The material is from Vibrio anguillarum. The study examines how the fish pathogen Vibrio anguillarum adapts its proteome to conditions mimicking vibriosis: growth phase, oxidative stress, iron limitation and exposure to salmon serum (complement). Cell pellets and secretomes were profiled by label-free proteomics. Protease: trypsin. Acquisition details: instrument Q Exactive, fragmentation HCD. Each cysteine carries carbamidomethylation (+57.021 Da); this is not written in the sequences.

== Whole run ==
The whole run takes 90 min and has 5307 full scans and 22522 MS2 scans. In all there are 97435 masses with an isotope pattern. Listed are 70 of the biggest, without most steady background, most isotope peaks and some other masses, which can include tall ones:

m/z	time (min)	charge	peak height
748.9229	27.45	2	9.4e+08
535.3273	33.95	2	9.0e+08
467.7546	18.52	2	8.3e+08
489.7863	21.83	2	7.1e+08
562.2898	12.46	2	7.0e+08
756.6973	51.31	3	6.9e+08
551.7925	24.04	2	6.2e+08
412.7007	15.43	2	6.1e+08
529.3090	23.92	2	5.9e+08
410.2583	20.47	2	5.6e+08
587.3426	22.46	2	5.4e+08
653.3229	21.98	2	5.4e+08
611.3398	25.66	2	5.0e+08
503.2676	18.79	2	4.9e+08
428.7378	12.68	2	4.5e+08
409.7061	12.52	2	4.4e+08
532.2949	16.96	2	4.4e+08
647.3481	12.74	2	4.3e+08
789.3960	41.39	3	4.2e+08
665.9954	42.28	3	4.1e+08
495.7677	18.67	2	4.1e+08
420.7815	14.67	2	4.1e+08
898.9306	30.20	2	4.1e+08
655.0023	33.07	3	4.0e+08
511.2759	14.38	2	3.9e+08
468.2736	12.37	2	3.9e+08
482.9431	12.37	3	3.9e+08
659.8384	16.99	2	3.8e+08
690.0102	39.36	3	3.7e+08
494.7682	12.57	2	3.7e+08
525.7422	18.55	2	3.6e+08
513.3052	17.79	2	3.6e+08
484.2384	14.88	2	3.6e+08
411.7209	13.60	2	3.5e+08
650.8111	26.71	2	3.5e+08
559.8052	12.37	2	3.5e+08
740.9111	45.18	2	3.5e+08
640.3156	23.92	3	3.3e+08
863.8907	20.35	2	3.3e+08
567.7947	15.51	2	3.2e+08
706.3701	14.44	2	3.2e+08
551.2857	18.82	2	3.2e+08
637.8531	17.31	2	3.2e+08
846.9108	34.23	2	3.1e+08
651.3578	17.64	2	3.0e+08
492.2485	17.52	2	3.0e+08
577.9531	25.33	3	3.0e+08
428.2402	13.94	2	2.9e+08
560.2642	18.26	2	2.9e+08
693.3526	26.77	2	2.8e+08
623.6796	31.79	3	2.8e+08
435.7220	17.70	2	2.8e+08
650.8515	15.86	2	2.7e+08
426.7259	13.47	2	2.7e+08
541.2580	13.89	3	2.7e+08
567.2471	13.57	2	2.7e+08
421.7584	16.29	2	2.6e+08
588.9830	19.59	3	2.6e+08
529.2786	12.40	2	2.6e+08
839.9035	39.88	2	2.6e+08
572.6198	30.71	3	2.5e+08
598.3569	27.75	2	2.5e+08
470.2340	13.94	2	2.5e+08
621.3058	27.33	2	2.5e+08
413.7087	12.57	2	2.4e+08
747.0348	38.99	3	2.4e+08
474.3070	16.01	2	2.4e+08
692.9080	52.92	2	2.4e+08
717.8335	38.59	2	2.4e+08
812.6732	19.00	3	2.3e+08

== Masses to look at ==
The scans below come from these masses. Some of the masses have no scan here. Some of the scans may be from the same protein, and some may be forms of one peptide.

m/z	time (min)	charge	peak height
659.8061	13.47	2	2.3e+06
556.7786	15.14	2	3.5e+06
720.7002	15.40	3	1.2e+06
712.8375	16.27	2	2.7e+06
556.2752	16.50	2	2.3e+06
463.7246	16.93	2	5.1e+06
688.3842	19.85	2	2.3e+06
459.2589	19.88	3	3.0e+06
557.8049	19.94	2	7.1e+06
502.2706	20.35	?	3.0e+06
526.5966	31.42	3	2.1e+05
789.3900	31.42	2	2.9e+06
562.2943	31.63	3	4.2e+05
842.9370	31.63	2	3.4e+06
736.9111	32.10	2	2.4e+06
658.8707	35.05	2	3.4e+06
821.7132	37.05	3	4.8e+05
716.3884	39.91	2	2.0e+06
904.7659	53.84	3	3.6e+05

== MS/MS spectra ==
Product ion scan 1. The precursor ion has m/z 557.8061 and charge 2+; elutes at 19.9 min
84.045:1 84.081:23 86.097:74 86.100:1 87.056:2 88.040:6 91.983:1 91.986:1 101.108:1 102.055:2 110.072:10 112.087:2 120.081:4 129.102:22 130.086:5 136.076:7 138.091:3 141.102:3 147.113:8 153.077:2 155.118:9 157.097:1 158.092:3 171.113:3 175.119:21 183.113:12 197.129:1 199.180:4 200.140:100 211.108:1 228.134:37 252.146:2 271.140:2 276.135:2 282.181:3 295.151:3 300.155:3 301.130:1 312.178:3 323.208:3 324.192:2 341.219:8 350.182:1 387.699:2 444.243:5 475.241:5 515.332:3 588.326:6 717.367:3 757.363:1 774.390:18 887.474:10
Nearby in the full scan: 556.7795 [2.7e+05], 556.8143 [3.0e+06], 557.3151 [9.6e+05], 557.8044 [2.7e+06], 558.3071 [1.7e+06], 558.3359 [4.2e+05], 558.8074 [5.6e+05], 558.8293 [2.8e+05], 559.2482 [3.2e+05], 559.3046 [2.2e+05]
Proposed sequence: NLIGEIYHR
Conf.: confident
Lower-ranked matches: -
Protein: Nucleoside diphosphate kinase (ndk, A0ABD4QYD7)
Assignments:
84.045 → imm(E-H2O)
86.097 → imm(L/I)
87.056 → a1
102.055 → imm(E)
110.072 → imm(H)
112.087 → imm(R-NH3)
136.076 → imm(Y)
158.092 → y1-NH3
171.113 → internal IG
175.119 → y1
200.140 → a2
211.108 → b2-NH3
228.134 → b2
295.151 → y2-NH3
300.155 → internal IGE
301.130 → internal YH
312.178 → y2
323.208 → b3-H2O
324.192 → b3-NH3
341.219 → b3
350.182 → y5-H2O++
387.699 → y6++
444.243 → y7++
475.241 → y3
588.326 → y4
717.367 → y5
757.363 → y6-NH3
774.390 → y6
887.474 → y7

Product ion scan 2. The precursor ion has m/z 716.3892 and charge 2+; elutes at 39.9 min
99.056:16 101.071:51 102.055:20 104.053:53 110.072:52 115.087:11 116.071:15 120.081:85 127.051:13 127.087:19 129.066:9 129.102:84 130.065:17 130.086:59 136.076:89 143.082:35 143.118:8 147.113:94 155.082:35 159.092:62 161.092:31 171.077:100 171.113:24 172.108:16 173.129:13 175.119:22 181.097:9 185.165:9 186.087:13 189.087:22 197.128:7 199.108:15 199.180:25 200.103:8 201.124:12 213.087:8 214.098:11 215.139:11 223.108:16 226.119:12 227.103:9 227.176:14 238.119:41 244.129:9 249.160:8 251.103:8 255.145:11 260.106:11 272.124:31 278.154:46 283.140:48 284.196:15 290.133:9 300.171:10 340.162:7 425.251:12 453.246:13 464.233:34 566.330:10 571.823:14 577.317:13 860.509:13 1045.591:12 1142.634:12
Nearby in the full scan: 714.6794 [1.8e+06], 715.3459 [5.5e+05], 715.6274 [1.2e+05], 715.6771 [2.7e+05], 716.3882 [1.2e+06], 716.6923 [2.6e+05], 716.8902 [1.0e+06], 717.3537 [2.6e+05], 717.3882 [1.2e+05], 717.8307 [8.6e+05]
Proposed sequence: TSTPGQGLLLWMK
Conf.: confident
Lower-ranked matches: -
Protein: Thiamine ABC transporter substrate binding subunit (EAY46_16605, A0ABR9ZAG2)
Assignments:
101.071 → imm(Q)
104.053 → imm(M)
129.102 → y1-H2O
130.086 → y1-NH3
147.113 → y1
159.092 → imm(W)
161.092 → a2
171.077 → b2-H2O
189.087 → b2
272.124 → b3-H2O
278.154 → y2
283.140 → internal PGQ
284.196 → internal GLL
290.133 → b3
340.162 → internal PGQG
453.246 → internal PGQGL
464.233 → y3
566.330 → internal PGQGLL
571.823 → y10++
577.317 → y4
860.509 → y7
1045.591 → y9
1142.634 → y10

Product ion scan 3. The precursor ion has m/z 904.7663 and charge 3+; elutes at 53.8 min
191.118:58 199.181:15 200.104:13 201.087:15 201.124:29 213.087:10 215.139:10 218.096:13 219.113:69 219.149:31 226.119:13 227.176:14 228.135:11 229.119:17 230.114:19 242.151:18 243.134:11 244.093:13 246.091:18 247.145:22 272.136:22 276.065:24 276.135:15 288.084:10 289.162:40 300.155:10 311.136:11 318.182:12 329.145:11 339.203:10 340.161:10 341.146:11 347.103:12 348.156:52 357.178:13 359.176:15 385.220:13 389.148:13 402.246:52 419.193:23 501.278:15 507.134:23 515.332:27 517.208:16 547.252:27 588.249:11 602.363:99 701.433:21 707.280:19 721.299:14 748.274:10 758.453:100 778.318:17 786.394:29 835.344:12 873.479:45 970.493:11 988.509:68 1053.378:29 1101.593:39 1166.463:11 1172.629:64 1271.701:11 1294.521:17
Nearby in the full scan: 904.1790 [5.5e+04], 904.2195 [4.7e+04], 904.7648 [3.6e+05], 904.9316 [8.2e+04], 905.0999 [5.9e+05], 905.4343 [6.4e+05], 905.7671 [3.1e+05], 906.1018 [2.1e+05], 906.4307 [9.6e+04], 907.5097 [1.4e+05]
Proposed sequence: AFEAQCACDLQFVALDDGVSILNR
Conf.: confident
Lower-ranked matches: -
Protein: Thiamine ABC transporter substrate binding subunit (EAY46_16605, A0ABR9ZAG2)
Assignments:
191.118 → a2
199.181 → internal IL-CO
200.104 → internal AQ
201.087 → internal EA
201.124 → internal SI
219.113 → b2
219.149 → internal FV-CO
227.176 → internal IL
228.135 → internal LN
229.119 → internal DL
242.151 → internal LQ
247.145 → internal FV
272.136 → y2-NH3
276.065 → internal CD
276.135 → internal QF
288.084 → internal DDG
289.162 → y2
300.155 → internal ALD
311.136 → internal EAQ-H2O
318.182 → internal FVA
329.145 → internal EAQ
347.103 → internal ACD
348.156 → b3
357.178 → internal DLQ
385.220 → y3-NH3
389.148 → internal CDL
402.246 → y3
419.193 → b4
507.134 → internal CACD
515.332 → y4
517.208 → internal CDLQ
547.252 → b5
602.363 → y5
701.433 → y6
707.280 → b6
758.453 → y7
778.318 → b7
873.479 → y8
970.493 → y9-H2O
988.509 → y9
1053.378 → b9
1101.593 → y10
1166.463 → b10
1172.629 → y11
1271.701 → y12
1294.521 → b11

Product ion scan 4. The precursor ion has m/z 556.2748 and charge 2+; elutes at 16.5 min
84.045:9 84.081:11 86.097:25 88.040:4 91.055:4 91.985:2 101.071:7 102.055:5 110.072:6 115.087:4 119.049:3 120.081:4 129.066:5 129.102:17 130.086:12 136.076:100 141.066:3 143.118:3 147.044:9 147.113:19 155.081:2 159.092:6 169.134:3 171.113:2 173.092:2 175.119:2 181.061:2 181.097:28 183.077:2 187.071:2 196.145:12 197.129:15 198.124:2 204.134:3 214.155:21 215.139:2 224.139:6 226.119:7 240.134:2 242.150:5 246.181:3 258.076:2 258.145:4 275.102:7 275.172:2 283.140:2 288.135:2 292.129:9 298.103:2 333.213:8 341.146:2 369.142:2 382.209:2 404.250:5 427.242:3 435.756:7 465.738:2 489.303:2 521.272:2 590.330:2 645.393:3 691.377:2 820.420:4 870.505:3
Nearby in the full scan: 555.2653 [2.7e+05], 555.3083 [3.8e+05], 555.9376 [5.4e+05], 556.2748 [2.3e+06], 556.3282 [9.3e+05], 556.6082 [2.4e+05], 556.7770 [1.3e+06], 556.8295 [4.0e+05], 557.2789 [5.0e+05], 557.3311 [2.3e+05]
Proposed sequence: YQETWASVK
Conf.: confident
Lower-ranked matches: -
Protein: PEGA domain-containing protein (EAY46_08690, A0ABR9Z3W5)
Assignments:
84.045 → imm(E-H2O)
84.081 → imm(K-NH3)
101.071 → imm(Q)
102.055 → imm(E)
129.102 → y1-H2O
130.086 → y1-NH3
136.076 → imm(Y)
147.113 → y1
159.092 → imm(W)
240.134 → internal ASV-H2O
246.181 → y2
258.145 → internal ASV
275.102 → b2-NH3
292.129 → b2
333.213 → y3
404.250 → y4
465.738 → y8-H2O++
590.330 → y5
691.377 → y6
820.420 → y7

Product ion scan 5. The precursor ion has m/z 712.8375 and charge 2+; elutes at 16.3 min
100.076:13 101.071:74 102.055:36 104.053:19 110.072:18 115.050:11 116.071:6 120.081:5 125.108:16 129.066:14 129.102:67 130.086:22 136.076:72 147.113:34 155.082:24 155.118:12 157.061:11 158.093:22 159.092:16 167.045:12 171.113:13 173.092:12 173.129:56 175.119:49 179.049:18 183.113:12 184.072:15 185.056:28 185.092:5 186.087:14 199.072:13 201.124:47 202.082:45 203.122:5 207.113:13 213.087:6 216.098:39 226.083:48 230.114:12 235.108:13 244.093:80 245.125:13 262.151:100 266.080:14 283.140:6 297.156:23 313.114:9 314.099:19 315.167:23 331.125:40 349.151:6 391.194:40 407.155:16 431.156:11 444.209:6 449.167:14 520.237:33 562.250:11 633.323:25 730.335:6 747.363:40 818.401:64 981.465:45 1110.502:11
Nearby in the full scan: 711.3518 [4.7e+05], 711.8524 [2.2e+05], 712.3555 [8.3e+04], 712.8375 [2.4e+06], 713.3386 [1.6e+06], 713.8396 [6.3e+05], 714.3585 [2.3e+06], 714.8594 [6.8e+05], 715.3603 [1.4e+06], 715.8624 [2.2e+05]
Proposed sequence: LSNEYANLEESR
Conf.: confident
Lower-ranked matches: -
Protein: PEGA domain-containing protein (EAY46_08690, A0ABR9Z3W5)
Assignments:
102.055 → imm(E)
136.076 → imm(Y)
158.093 → y1-NH3
173.129 → a2
175.119 → y1
183.113 → b2-H2O
184.072 → internal SN-H2O
186.087 → internal AN
201.124 → b2
202.082 → internal SN
207.113 → internal YA-CO
216.098 → internal NE-CO
226.083 → internal NE-H2O
235.108 → internal YA
244.093 → internal NE
245.125 → y2-NH3
262.151 → y2
297.156 → b3-H2O
313.114 → internal SNE-H2O
315.167 → b3
331.125 → internal SNE
349.151 → internal YAN
391.194 → y3
407.155 → internal NEY
444.209 → b4
520.237 → y4
633.323 → y5
730.335 → y6-NH3
747.363 → y6
818.401 → y7
981.465 → y8
1110.502 → y9

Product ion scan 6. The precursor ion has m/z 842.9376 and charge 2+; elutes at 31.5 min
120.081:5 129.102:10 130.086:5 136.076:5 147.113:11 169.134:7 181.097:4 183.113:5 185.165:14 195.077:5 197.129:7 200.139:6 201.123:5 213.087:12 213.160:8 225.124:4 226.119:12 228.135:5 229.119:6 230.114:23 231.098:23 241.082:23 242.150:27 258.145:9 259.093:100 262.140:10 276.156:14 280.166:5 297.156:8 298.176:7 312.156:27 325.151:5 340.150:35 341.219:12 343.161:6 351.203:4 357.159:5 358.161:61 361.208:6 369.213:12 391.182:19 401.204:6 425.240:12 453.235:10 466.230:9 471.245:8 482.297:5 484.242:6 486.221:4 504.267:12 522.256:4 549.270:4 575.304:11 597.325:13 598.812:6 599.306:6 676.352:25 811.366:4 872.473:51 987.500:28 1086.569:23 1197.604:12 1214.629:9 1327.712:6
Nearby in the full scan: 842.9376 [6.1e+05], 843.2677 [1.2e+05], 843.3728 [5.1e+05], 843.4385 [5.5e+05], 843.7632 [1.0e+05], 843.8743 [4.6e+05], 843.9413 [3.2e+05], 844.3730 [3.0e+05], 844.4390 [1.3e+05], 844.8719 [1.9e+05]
Proposed sequence: EEVIQVDPVTAIDEK
Conf.: confident
Lower-ranked matches: -
Protein: PEGA domain-containing protein (EAY46_08690, A0ABR9Z3W5)
Assignments:
129.102 → y1-H2O
130.086 → y1-NH3
147.113 → y1
169.134 → internal PV-CO
183.113 → internal VT-H2O
185.165 → internal VI-CO
197.129 → internal PV
200.139 → internal QV-CO
201.123 → internal VT
213.087 → internal DP
213.160 → internal VI
228.135 → internal QV
229.119 → internal EV
231.098 → a2
241.082 → b2-H2O
242.150 → internal IQ
258.145 → y2-H2O
259.093 → b2
276.156 → y2
280.166 → internal PVT-H2O
298.176 → internal PVT
312.156 → internal VDP
340.150 → b3-H2O
341.219 → internal VIQ
343.161 → internal QVD
358.161 → b3
369.213 → internal PVTA
391.182 → y3
401.204 → internal TAID
453.235 → b4-H2O
471.245 → b4
482.297 → internal PVTAI
504.267 → y4
575.304 → y5
597.325 → internal PVTAID
598.812 → y11-H2O++
599.306 → b5
676.352 → y6
872.473 → y8
987.500 → y9
1086.569 → y10
1197.604 → y11-NH3
1214.629 → y11
1327.712 → y12

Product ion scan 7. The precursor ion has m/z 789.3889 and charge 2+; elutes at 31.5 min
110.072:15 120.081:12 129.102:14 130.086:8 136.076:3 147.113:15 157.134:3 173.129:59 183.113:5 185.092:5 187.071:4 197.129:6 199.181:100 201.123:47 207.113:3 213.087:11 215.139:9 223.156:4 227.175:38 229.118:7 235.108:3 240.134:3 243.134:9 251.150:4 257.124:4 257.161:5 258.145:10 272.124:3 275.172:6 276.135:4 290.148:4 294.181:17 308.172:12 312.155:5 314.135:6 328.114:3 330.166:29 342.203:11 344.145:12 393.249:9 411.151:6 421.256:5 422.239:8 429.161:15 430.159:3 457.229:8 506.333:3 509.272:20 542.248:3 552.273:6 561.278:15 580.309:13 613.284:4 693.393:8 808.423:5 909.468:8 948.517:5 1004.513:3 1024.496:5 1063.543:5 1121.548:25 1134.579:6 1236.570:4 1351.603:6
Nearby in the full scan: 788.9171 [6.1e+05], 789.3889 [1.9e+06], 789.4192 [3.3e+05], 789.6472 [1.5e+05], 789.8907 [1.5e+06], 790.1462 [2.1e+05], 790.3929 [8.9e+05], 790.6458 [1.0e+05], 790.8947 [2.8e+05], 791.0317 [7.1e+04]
Proposed sequence: LLDDPDTDLASFQK
Conf.: confident
Lower-ranked matches: -
Protein: PEGA domain-containing protein (EAY46_08690, A0ABR9Z3W5)
Assignments:
120.081 → imm(F)
129.102 → y1-H2O
130.086 → y1-NH3
147.113 → y1
185.092 → internal DP-CO
199.181 → a2
207.113 → internal SF-CO
213.087 → internal DP
227.175 → b2
229.118 → internal LD
235.108 → internal SF
257.161 → y2-H2O
258.145 → y2-NH3
275.172 → y2
276.135 → internal FQ
314.135 → internal PDT
328.114 → internal DDP
342.203 → b3
344.145 → internal LDD
422.239 → y3
429.161 → internal DPDT
457.229 → b4
509.272 → y4
542.248 → internal PDTDL
552.273 → y10-H2O++
561.278 → y10++
580.309 → y5
613.284 → internal PDTDLA
693.393 → y6
808.423 → y7
909.468 → y8
1024.496 → y9
1121.548 → y10
1236.570 → y11
1351.603 → y12
Likely co-fragmented peptide: SLELADGEQQIVFK, 2+, precursor 788.92. Ions: b2 201.123, y2 294.181, b3 330.166, y3 393.249, y4 506.333, y8 948.517, y9 1063.543, y10 1134.579

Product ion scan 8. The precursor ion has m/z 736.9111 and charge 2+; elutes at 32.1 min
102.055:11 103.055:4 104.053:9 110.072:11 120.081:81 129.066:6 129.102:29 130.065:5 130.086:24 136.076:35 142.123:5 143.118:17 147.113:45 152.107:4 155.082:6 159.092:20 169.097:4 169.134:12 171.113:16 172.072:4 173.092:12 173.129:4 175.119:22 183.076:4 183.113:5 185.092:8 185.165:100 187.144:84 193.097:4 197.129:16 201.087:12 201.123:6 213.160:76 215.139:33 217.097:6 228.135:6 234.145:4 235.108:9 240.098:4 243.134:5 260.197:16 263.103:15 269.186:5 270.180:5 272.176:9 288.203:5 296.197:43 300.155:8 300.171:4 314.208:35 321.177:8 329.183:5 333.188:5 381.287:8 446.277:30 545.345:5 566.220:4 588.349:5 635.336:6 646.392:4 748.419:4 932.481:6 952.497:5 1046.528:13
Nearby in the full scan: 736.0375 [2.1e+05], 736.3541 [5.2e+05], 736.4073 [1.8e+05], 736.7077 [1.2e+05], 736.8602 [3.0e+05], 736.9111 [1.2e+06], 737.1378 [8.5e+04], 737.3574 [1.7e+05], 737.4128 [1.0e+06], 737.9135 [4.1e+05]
Proposed sequence: VLTINGNDTVWIK
Conf.: confident
Lower-ranked matches: -
Protein: PEGA domain-containing protein (EAY46_08690, A0ABR9Z3W5)
Assignments:
129.102 → y1-H2O
130.086 → y1-NH3
147.113 → y1
159.092 → imm(W)
172.072 → internal NG
173.129 → internal TV-CO
183.113 → internal TV-H2O
185.165 → a2
187.144 → internal LT-CO
197.129 → internal LT-H2O
201.123 → internal TV
213.160 → b2
215.139 → internal LT
228.135 → internal IN
260.197 → y2
272.176 → internal WI-CO
296.197 → b3-H2O
300.171 → internal WI
314.208 → b3
329.183 → internal TIN
446.277 → y3
545.345 → y4
646.392 → y5
932.481 → y8
1046.528 → y9

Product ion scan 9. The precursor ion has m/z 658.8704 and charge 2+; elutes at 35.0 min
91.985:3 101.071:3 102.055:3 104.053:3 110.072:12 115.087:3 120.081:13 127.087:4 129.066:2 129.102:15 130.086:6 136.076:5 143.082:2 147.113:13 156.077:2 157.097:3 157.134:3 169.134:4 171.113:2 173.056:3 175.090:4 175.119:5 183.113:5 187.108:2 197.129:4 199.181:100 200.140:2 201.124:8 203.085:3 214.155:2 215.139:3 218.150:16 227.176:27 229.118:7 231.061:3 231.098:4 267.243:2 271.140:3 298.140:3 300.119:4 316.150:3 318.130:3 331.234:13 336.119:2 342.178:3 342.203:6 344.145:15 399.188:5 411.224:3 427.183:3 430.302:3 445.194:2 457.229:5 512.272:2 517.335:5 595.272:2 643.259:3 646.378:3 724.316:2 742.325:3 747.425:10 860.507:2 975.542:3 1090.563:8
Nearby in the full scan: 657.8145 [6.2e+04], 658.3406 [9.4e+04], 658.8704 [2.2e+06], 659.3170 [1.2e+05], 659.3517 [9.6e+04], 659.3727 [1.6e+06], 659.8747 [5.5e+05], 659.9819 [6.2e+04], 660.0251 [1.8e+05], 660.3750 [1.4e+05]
Proposed sequence: LLDDLTESVIAK
Conf.: confident
Lower-ranked matches: -
Protein: PEGA domain-containing protein (EAY46_08690, A0ABR9Z3W5)
Assignments:
102.055 → imm(E)
129.102 → y1-H2O
130.086 → y1-NH3
147.113 → y1
187.108 → internal SV
197.129 → internal LT-H2O
199.181 → a2
200.140 → y2-H2O
201.124 → y2-NH3
215.139 → internal LT
218.150 → y2
227.176 → b2
229.118 → internal LD
231.061 → internal DD
231.098 → internal TE
298.140 → internal ESV-H2O
300.119 → internal TES-H2O
316.150 → internal ESV
318.130 → internal TES
331.234 → y3
342.203 → b3
344.145 → internal LDD
430.302 → y4
445.194 → internal DDLT
457.229 → b4
517.335 → y5
646.378 → y6
747.425 → y7
860.507 → y8
975.542 → y9
1090.563 → y10

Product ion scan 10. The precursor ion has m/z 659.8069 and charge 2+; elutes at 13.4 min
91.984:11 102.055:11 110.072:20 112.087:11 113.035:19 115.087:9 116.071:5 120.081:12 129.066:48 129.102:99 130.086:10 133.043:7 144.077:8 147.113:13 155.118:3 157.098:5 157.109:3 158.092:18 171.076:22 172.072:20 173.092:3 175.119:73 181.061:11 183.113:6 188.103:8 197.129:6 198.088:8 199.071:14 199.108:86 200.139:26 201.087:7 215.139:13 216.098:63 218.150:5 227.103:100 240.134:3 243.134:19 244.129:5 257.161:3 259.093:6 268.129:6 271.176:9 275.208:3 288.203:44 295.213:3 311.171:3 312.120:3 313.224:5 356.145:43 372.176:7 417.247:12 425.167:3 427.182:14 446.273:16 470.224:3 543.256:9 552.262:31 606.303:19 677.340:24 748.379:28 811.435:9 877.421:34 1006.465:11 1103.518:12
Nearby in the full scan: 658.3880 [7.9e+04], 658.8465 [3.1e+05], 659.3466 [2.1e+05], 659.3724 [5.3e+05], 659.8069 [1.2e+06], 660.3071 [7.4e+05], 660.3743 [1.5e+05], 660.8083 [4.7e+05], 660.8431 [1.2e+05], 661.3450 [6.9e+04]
Proposed sequence: TNPEEAACGTIR
Conf.: confident
Lower-ranked matches: -
Protein: Nucleoside diphosphate kinase (ndk, A0ABD4QYD7)
Assignments:
102.055 → imm(E)
112.087 → imm(R-NH3)
133.043 → imm(C(cam))
157.109 → y1-H2O
158.092 → y1-NH3
175.119 → y1
188.103 → a2
198.088 → b2-H2O
199.071 → b2-NH3
216.098 → b2
271.176 → y2-NH3
288.203 → y2
356.145 → internal PEE
425.167 → b4-NH3
427.182 → internal PEEA
446.273 → y4
543.256 → y10-H2O++
552.262 → y10++
606.303 → y5
677.340 → y6
748.379 → y7
877.421 → y8
1006.465 → y9
1103.518 → y10

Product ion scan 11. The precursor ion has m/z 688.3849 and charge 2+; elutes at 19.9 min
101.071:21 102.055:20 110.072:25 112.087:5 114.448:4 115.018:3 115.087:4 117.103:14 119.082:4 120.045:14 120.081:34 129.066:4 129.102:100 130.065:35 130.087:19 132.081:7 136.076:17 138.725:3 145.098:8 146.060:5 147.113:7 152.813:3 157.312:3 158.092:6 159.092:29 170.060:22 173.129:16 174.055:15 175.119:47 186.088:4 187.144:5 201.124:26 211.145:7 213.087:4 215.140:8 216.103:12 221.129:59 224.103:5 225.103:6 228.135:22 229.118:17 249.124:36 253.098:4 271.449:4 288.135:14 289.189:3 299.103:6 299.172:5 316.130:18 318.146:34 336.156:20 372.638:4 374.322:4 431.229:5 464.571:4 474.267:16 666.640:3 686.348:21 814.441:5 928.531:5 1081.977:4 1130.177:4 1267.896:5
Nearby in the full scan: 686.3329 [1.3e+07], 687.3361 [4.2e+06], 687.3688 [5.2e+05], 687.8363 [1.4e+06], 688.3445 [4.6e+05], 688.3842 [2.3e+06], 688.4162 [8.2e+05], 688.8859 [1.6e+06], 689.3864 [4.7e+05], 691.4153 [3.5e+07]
Proposed sequence: TFSIIKPDAVER
Conf.: confident
Lower-ranked matches: -
Protein: Nucleoside diphosphate kinase (ndk, A0ABD4QYD7)
Assignments:
102.055 → imm(E)
112.087 → imm(R-NH3)
120.081 → imm(F)
158.092 → y1-NH3
175.119 → y1
221.129 → a2
249.124 → b2
318.146 → b3-H2O
336.156 → b3
431.229 → b4-H2O
474.267 → y4
686.348 → y6
814.441 → y7

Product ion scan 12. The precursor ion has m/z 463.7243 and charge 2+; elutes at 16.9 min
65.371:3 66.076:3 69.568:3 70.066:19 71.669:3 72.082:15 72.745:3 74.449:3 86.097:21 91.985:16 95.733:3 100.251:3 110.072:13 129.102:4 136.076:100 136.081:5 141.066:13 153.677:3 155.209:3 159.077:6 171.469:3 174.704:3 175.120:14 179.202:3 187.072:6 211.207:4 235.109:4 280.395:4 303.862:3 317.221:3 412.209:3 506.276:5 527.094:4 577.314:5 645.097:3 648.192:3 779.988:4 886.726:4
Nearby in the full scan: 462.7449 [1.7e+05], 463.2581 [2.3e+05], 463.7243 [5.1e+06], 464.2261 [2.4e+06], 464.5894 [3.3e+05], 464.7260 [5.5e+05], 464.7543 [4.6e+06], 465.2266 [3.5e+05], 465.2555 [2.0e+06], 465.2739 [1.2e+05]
Proposed sequence: ADYALSMR
Conf.: likely
Lower-ranked matches: -
Protein: Nucleoside diphosphate kinase (ndk, A0ABD4QYD7), if the peptide is right
Assignments:
86.097 → imm(L/I)
136.076 → imm(Y)
159.077 → a2
175.120 → y1
187.072 → b2
235.109 → internal YA
506.276 → y4
577.314 → y5

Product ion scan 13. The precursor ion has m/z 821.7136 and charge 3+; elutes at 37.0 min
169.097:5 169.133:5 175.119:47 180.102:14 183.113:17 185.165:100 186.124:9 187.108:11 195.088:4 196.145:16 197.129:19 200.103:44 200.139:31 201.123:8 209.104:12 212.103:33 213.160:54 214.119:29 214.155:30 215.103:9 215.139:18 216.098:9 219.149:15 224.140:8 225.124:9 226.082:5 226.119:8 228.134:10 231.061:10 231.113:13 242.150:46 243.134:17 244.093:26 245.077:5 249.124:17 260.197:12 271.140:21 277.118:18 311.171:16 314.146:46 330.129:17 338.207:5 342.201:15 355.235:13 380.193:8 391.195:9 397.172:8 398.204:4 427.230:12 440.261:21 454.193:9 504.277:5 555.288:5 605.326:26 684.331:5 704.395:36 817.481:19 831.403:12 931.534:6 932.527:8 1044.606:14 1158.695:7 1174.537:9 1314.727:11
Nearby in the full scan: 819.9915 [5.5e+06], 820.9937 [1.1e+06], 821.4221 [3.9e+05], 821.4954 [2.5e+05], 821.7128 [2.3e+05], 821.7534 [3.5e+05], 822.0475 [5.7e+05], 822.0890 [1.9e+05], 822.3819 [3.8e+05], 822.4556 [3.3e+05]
Proposed sequence: unidentified

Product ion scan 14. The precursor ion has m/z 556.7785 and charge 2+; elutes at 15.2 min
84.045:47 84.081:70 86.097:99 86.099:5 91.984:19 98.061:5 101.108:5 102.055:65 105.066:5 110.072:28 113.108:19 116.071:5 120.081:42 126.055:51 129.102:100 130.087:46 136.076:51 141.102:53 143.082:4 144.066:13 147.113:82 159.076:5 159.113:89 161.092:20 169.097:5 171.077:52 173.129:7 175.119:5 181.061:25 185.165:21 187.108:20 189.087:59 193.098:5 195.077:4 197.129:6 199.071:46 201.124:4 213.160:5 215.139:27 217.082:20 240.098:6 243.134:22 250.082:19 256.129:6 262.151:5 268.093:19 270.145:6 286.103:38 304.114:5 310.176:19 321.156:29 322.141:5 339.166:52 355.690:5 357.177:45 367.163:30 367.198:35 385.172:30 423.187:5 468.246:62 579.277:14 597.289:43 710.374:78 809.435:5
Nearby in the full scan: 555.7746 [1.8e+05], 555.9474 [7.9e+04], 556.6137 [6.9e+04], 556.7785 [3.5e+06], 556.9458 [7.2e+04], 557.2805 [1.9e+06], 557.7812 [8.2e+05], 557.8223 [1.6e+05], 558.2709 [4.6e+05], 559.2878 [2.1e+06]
Proposed sequence: ESSVLETGYK
Conf.: confident
Lower-ranked matches: -
Protein: PEGA domain-containing protein (EAY46_08690, A0ABR9Z3W5)
Assignments:
84.045 → imm(E-H2O)
84.081 → imm(K-NH3)
86.097 → imm(L/I)
101.108 → imm(K)
102.055 → a1
129.102 → y1-H2O
130.087 → y1-NH3
136.076 → imm(Y)
147.113 → y1
159.076 → internal TG
159.113 → internal SV-CO
169.097 → internal SV-H2O
185.165 → internal VL-CO
187.108 → internal SV
189.087 → a2
199.071 → b2-H2O
213.160 → internal VL
215.139 → internal LE-CO
217.082 → b2
243.134 → internal LE
286.103 → b3-H2O
304.114 → b3
310.176 → y2
322.141 → internal TGY
355.690 → y6++
367.198 → y3
385.172 → b4-H2O
468.246 → y4
579.277 → y5-H2O
597.289 → y5
710.374 → y6
809.435 → y7

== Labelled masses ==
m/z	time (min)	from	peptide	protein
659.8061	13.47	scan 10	TNPEEAACGTIR	ndk
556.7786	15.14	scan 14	ESSVLETGYK	PEGA domain-containing protein (A0ABR9Z3W5)
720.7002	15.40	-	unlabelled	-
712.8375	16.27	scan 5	LSNEYANLEESR	PEGA domain-containing protein (A0ABR9Z3W5)
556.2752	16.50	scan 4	YQETWASVK	PEGA domain-containing protein (A0ABR9Z3W5)
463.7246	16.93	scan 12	ADYALSMR (uncertain)	ndk, if the peptide is right
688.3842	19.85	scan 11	TFSIIKPDAVER	ndk
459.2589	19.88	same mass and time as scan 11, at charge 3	TFSIIKPDAVER	ndk
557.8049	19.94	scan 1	NLIGEIYHR	ndk
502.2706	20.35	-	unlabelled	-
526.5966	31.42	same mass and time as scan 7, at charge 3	LLDDPDTDLASFQK	PEGA domain-containing protein (A0ABR9Z3W5)
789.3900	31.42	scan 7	LLDDPDTDLASFQK	PEGA domain-containing protein (A0ABR9Z3W5)
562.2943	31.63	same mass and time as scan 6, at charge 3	EEVIQVDPVTAIDEK	PEGA domain-containing protein (A0ABR9Z3W5)
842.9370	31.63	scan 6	EEVIQVDPVTAIDEK	PEGA domain-containing protein (A0ABR9Z3W5)
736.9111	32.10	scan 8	VLTINGNDTVWIK	PEGA domain-containing protein (A0ABR9Z3W5)
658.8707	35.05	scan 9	LLDDLTESVIAK	PEGA domain-containing protein (A0ABR9Z3W5)
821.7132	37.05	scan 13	unlabelled	-
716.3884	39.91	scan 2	TSTPGQGLLLWMK	Thiamine ABC transporter substrate binding subunit (A0ABR9ZAG2)
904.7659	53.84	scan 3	AFEAQCACDLQFVALDDGVSILNR	Thiamine ABC transporter substrate binding subunit (A0ABR9ZAG2)

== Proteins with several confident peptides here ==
- Scans 1, 10 and 11: 3 peptides of Nucleoside diphosphate kinase (ndk, A0ABD4QYD7). These scans cover residues 6-26 and 93-104 of its 141 residues. Scan 12 may belong here too.
- Scans 2 and 3: 2 peptides of Thiamine ABC transporter substrate binding subunit (EAY46_16605, A0ABR9ZAG2). These scans cover residues 46-69 and 163-175 of its 330 residues.
- Scans 4, 5, 6, 7, 8, 9 and 14: 7 peptides of PEGA domain-containing protein (EAY46_08690, A0ABR9Z3W5). These scans cover residues 36-50, 107-120, 122-130, 160-171, 185-194, 226-237 and 359-371 of its 378 residues.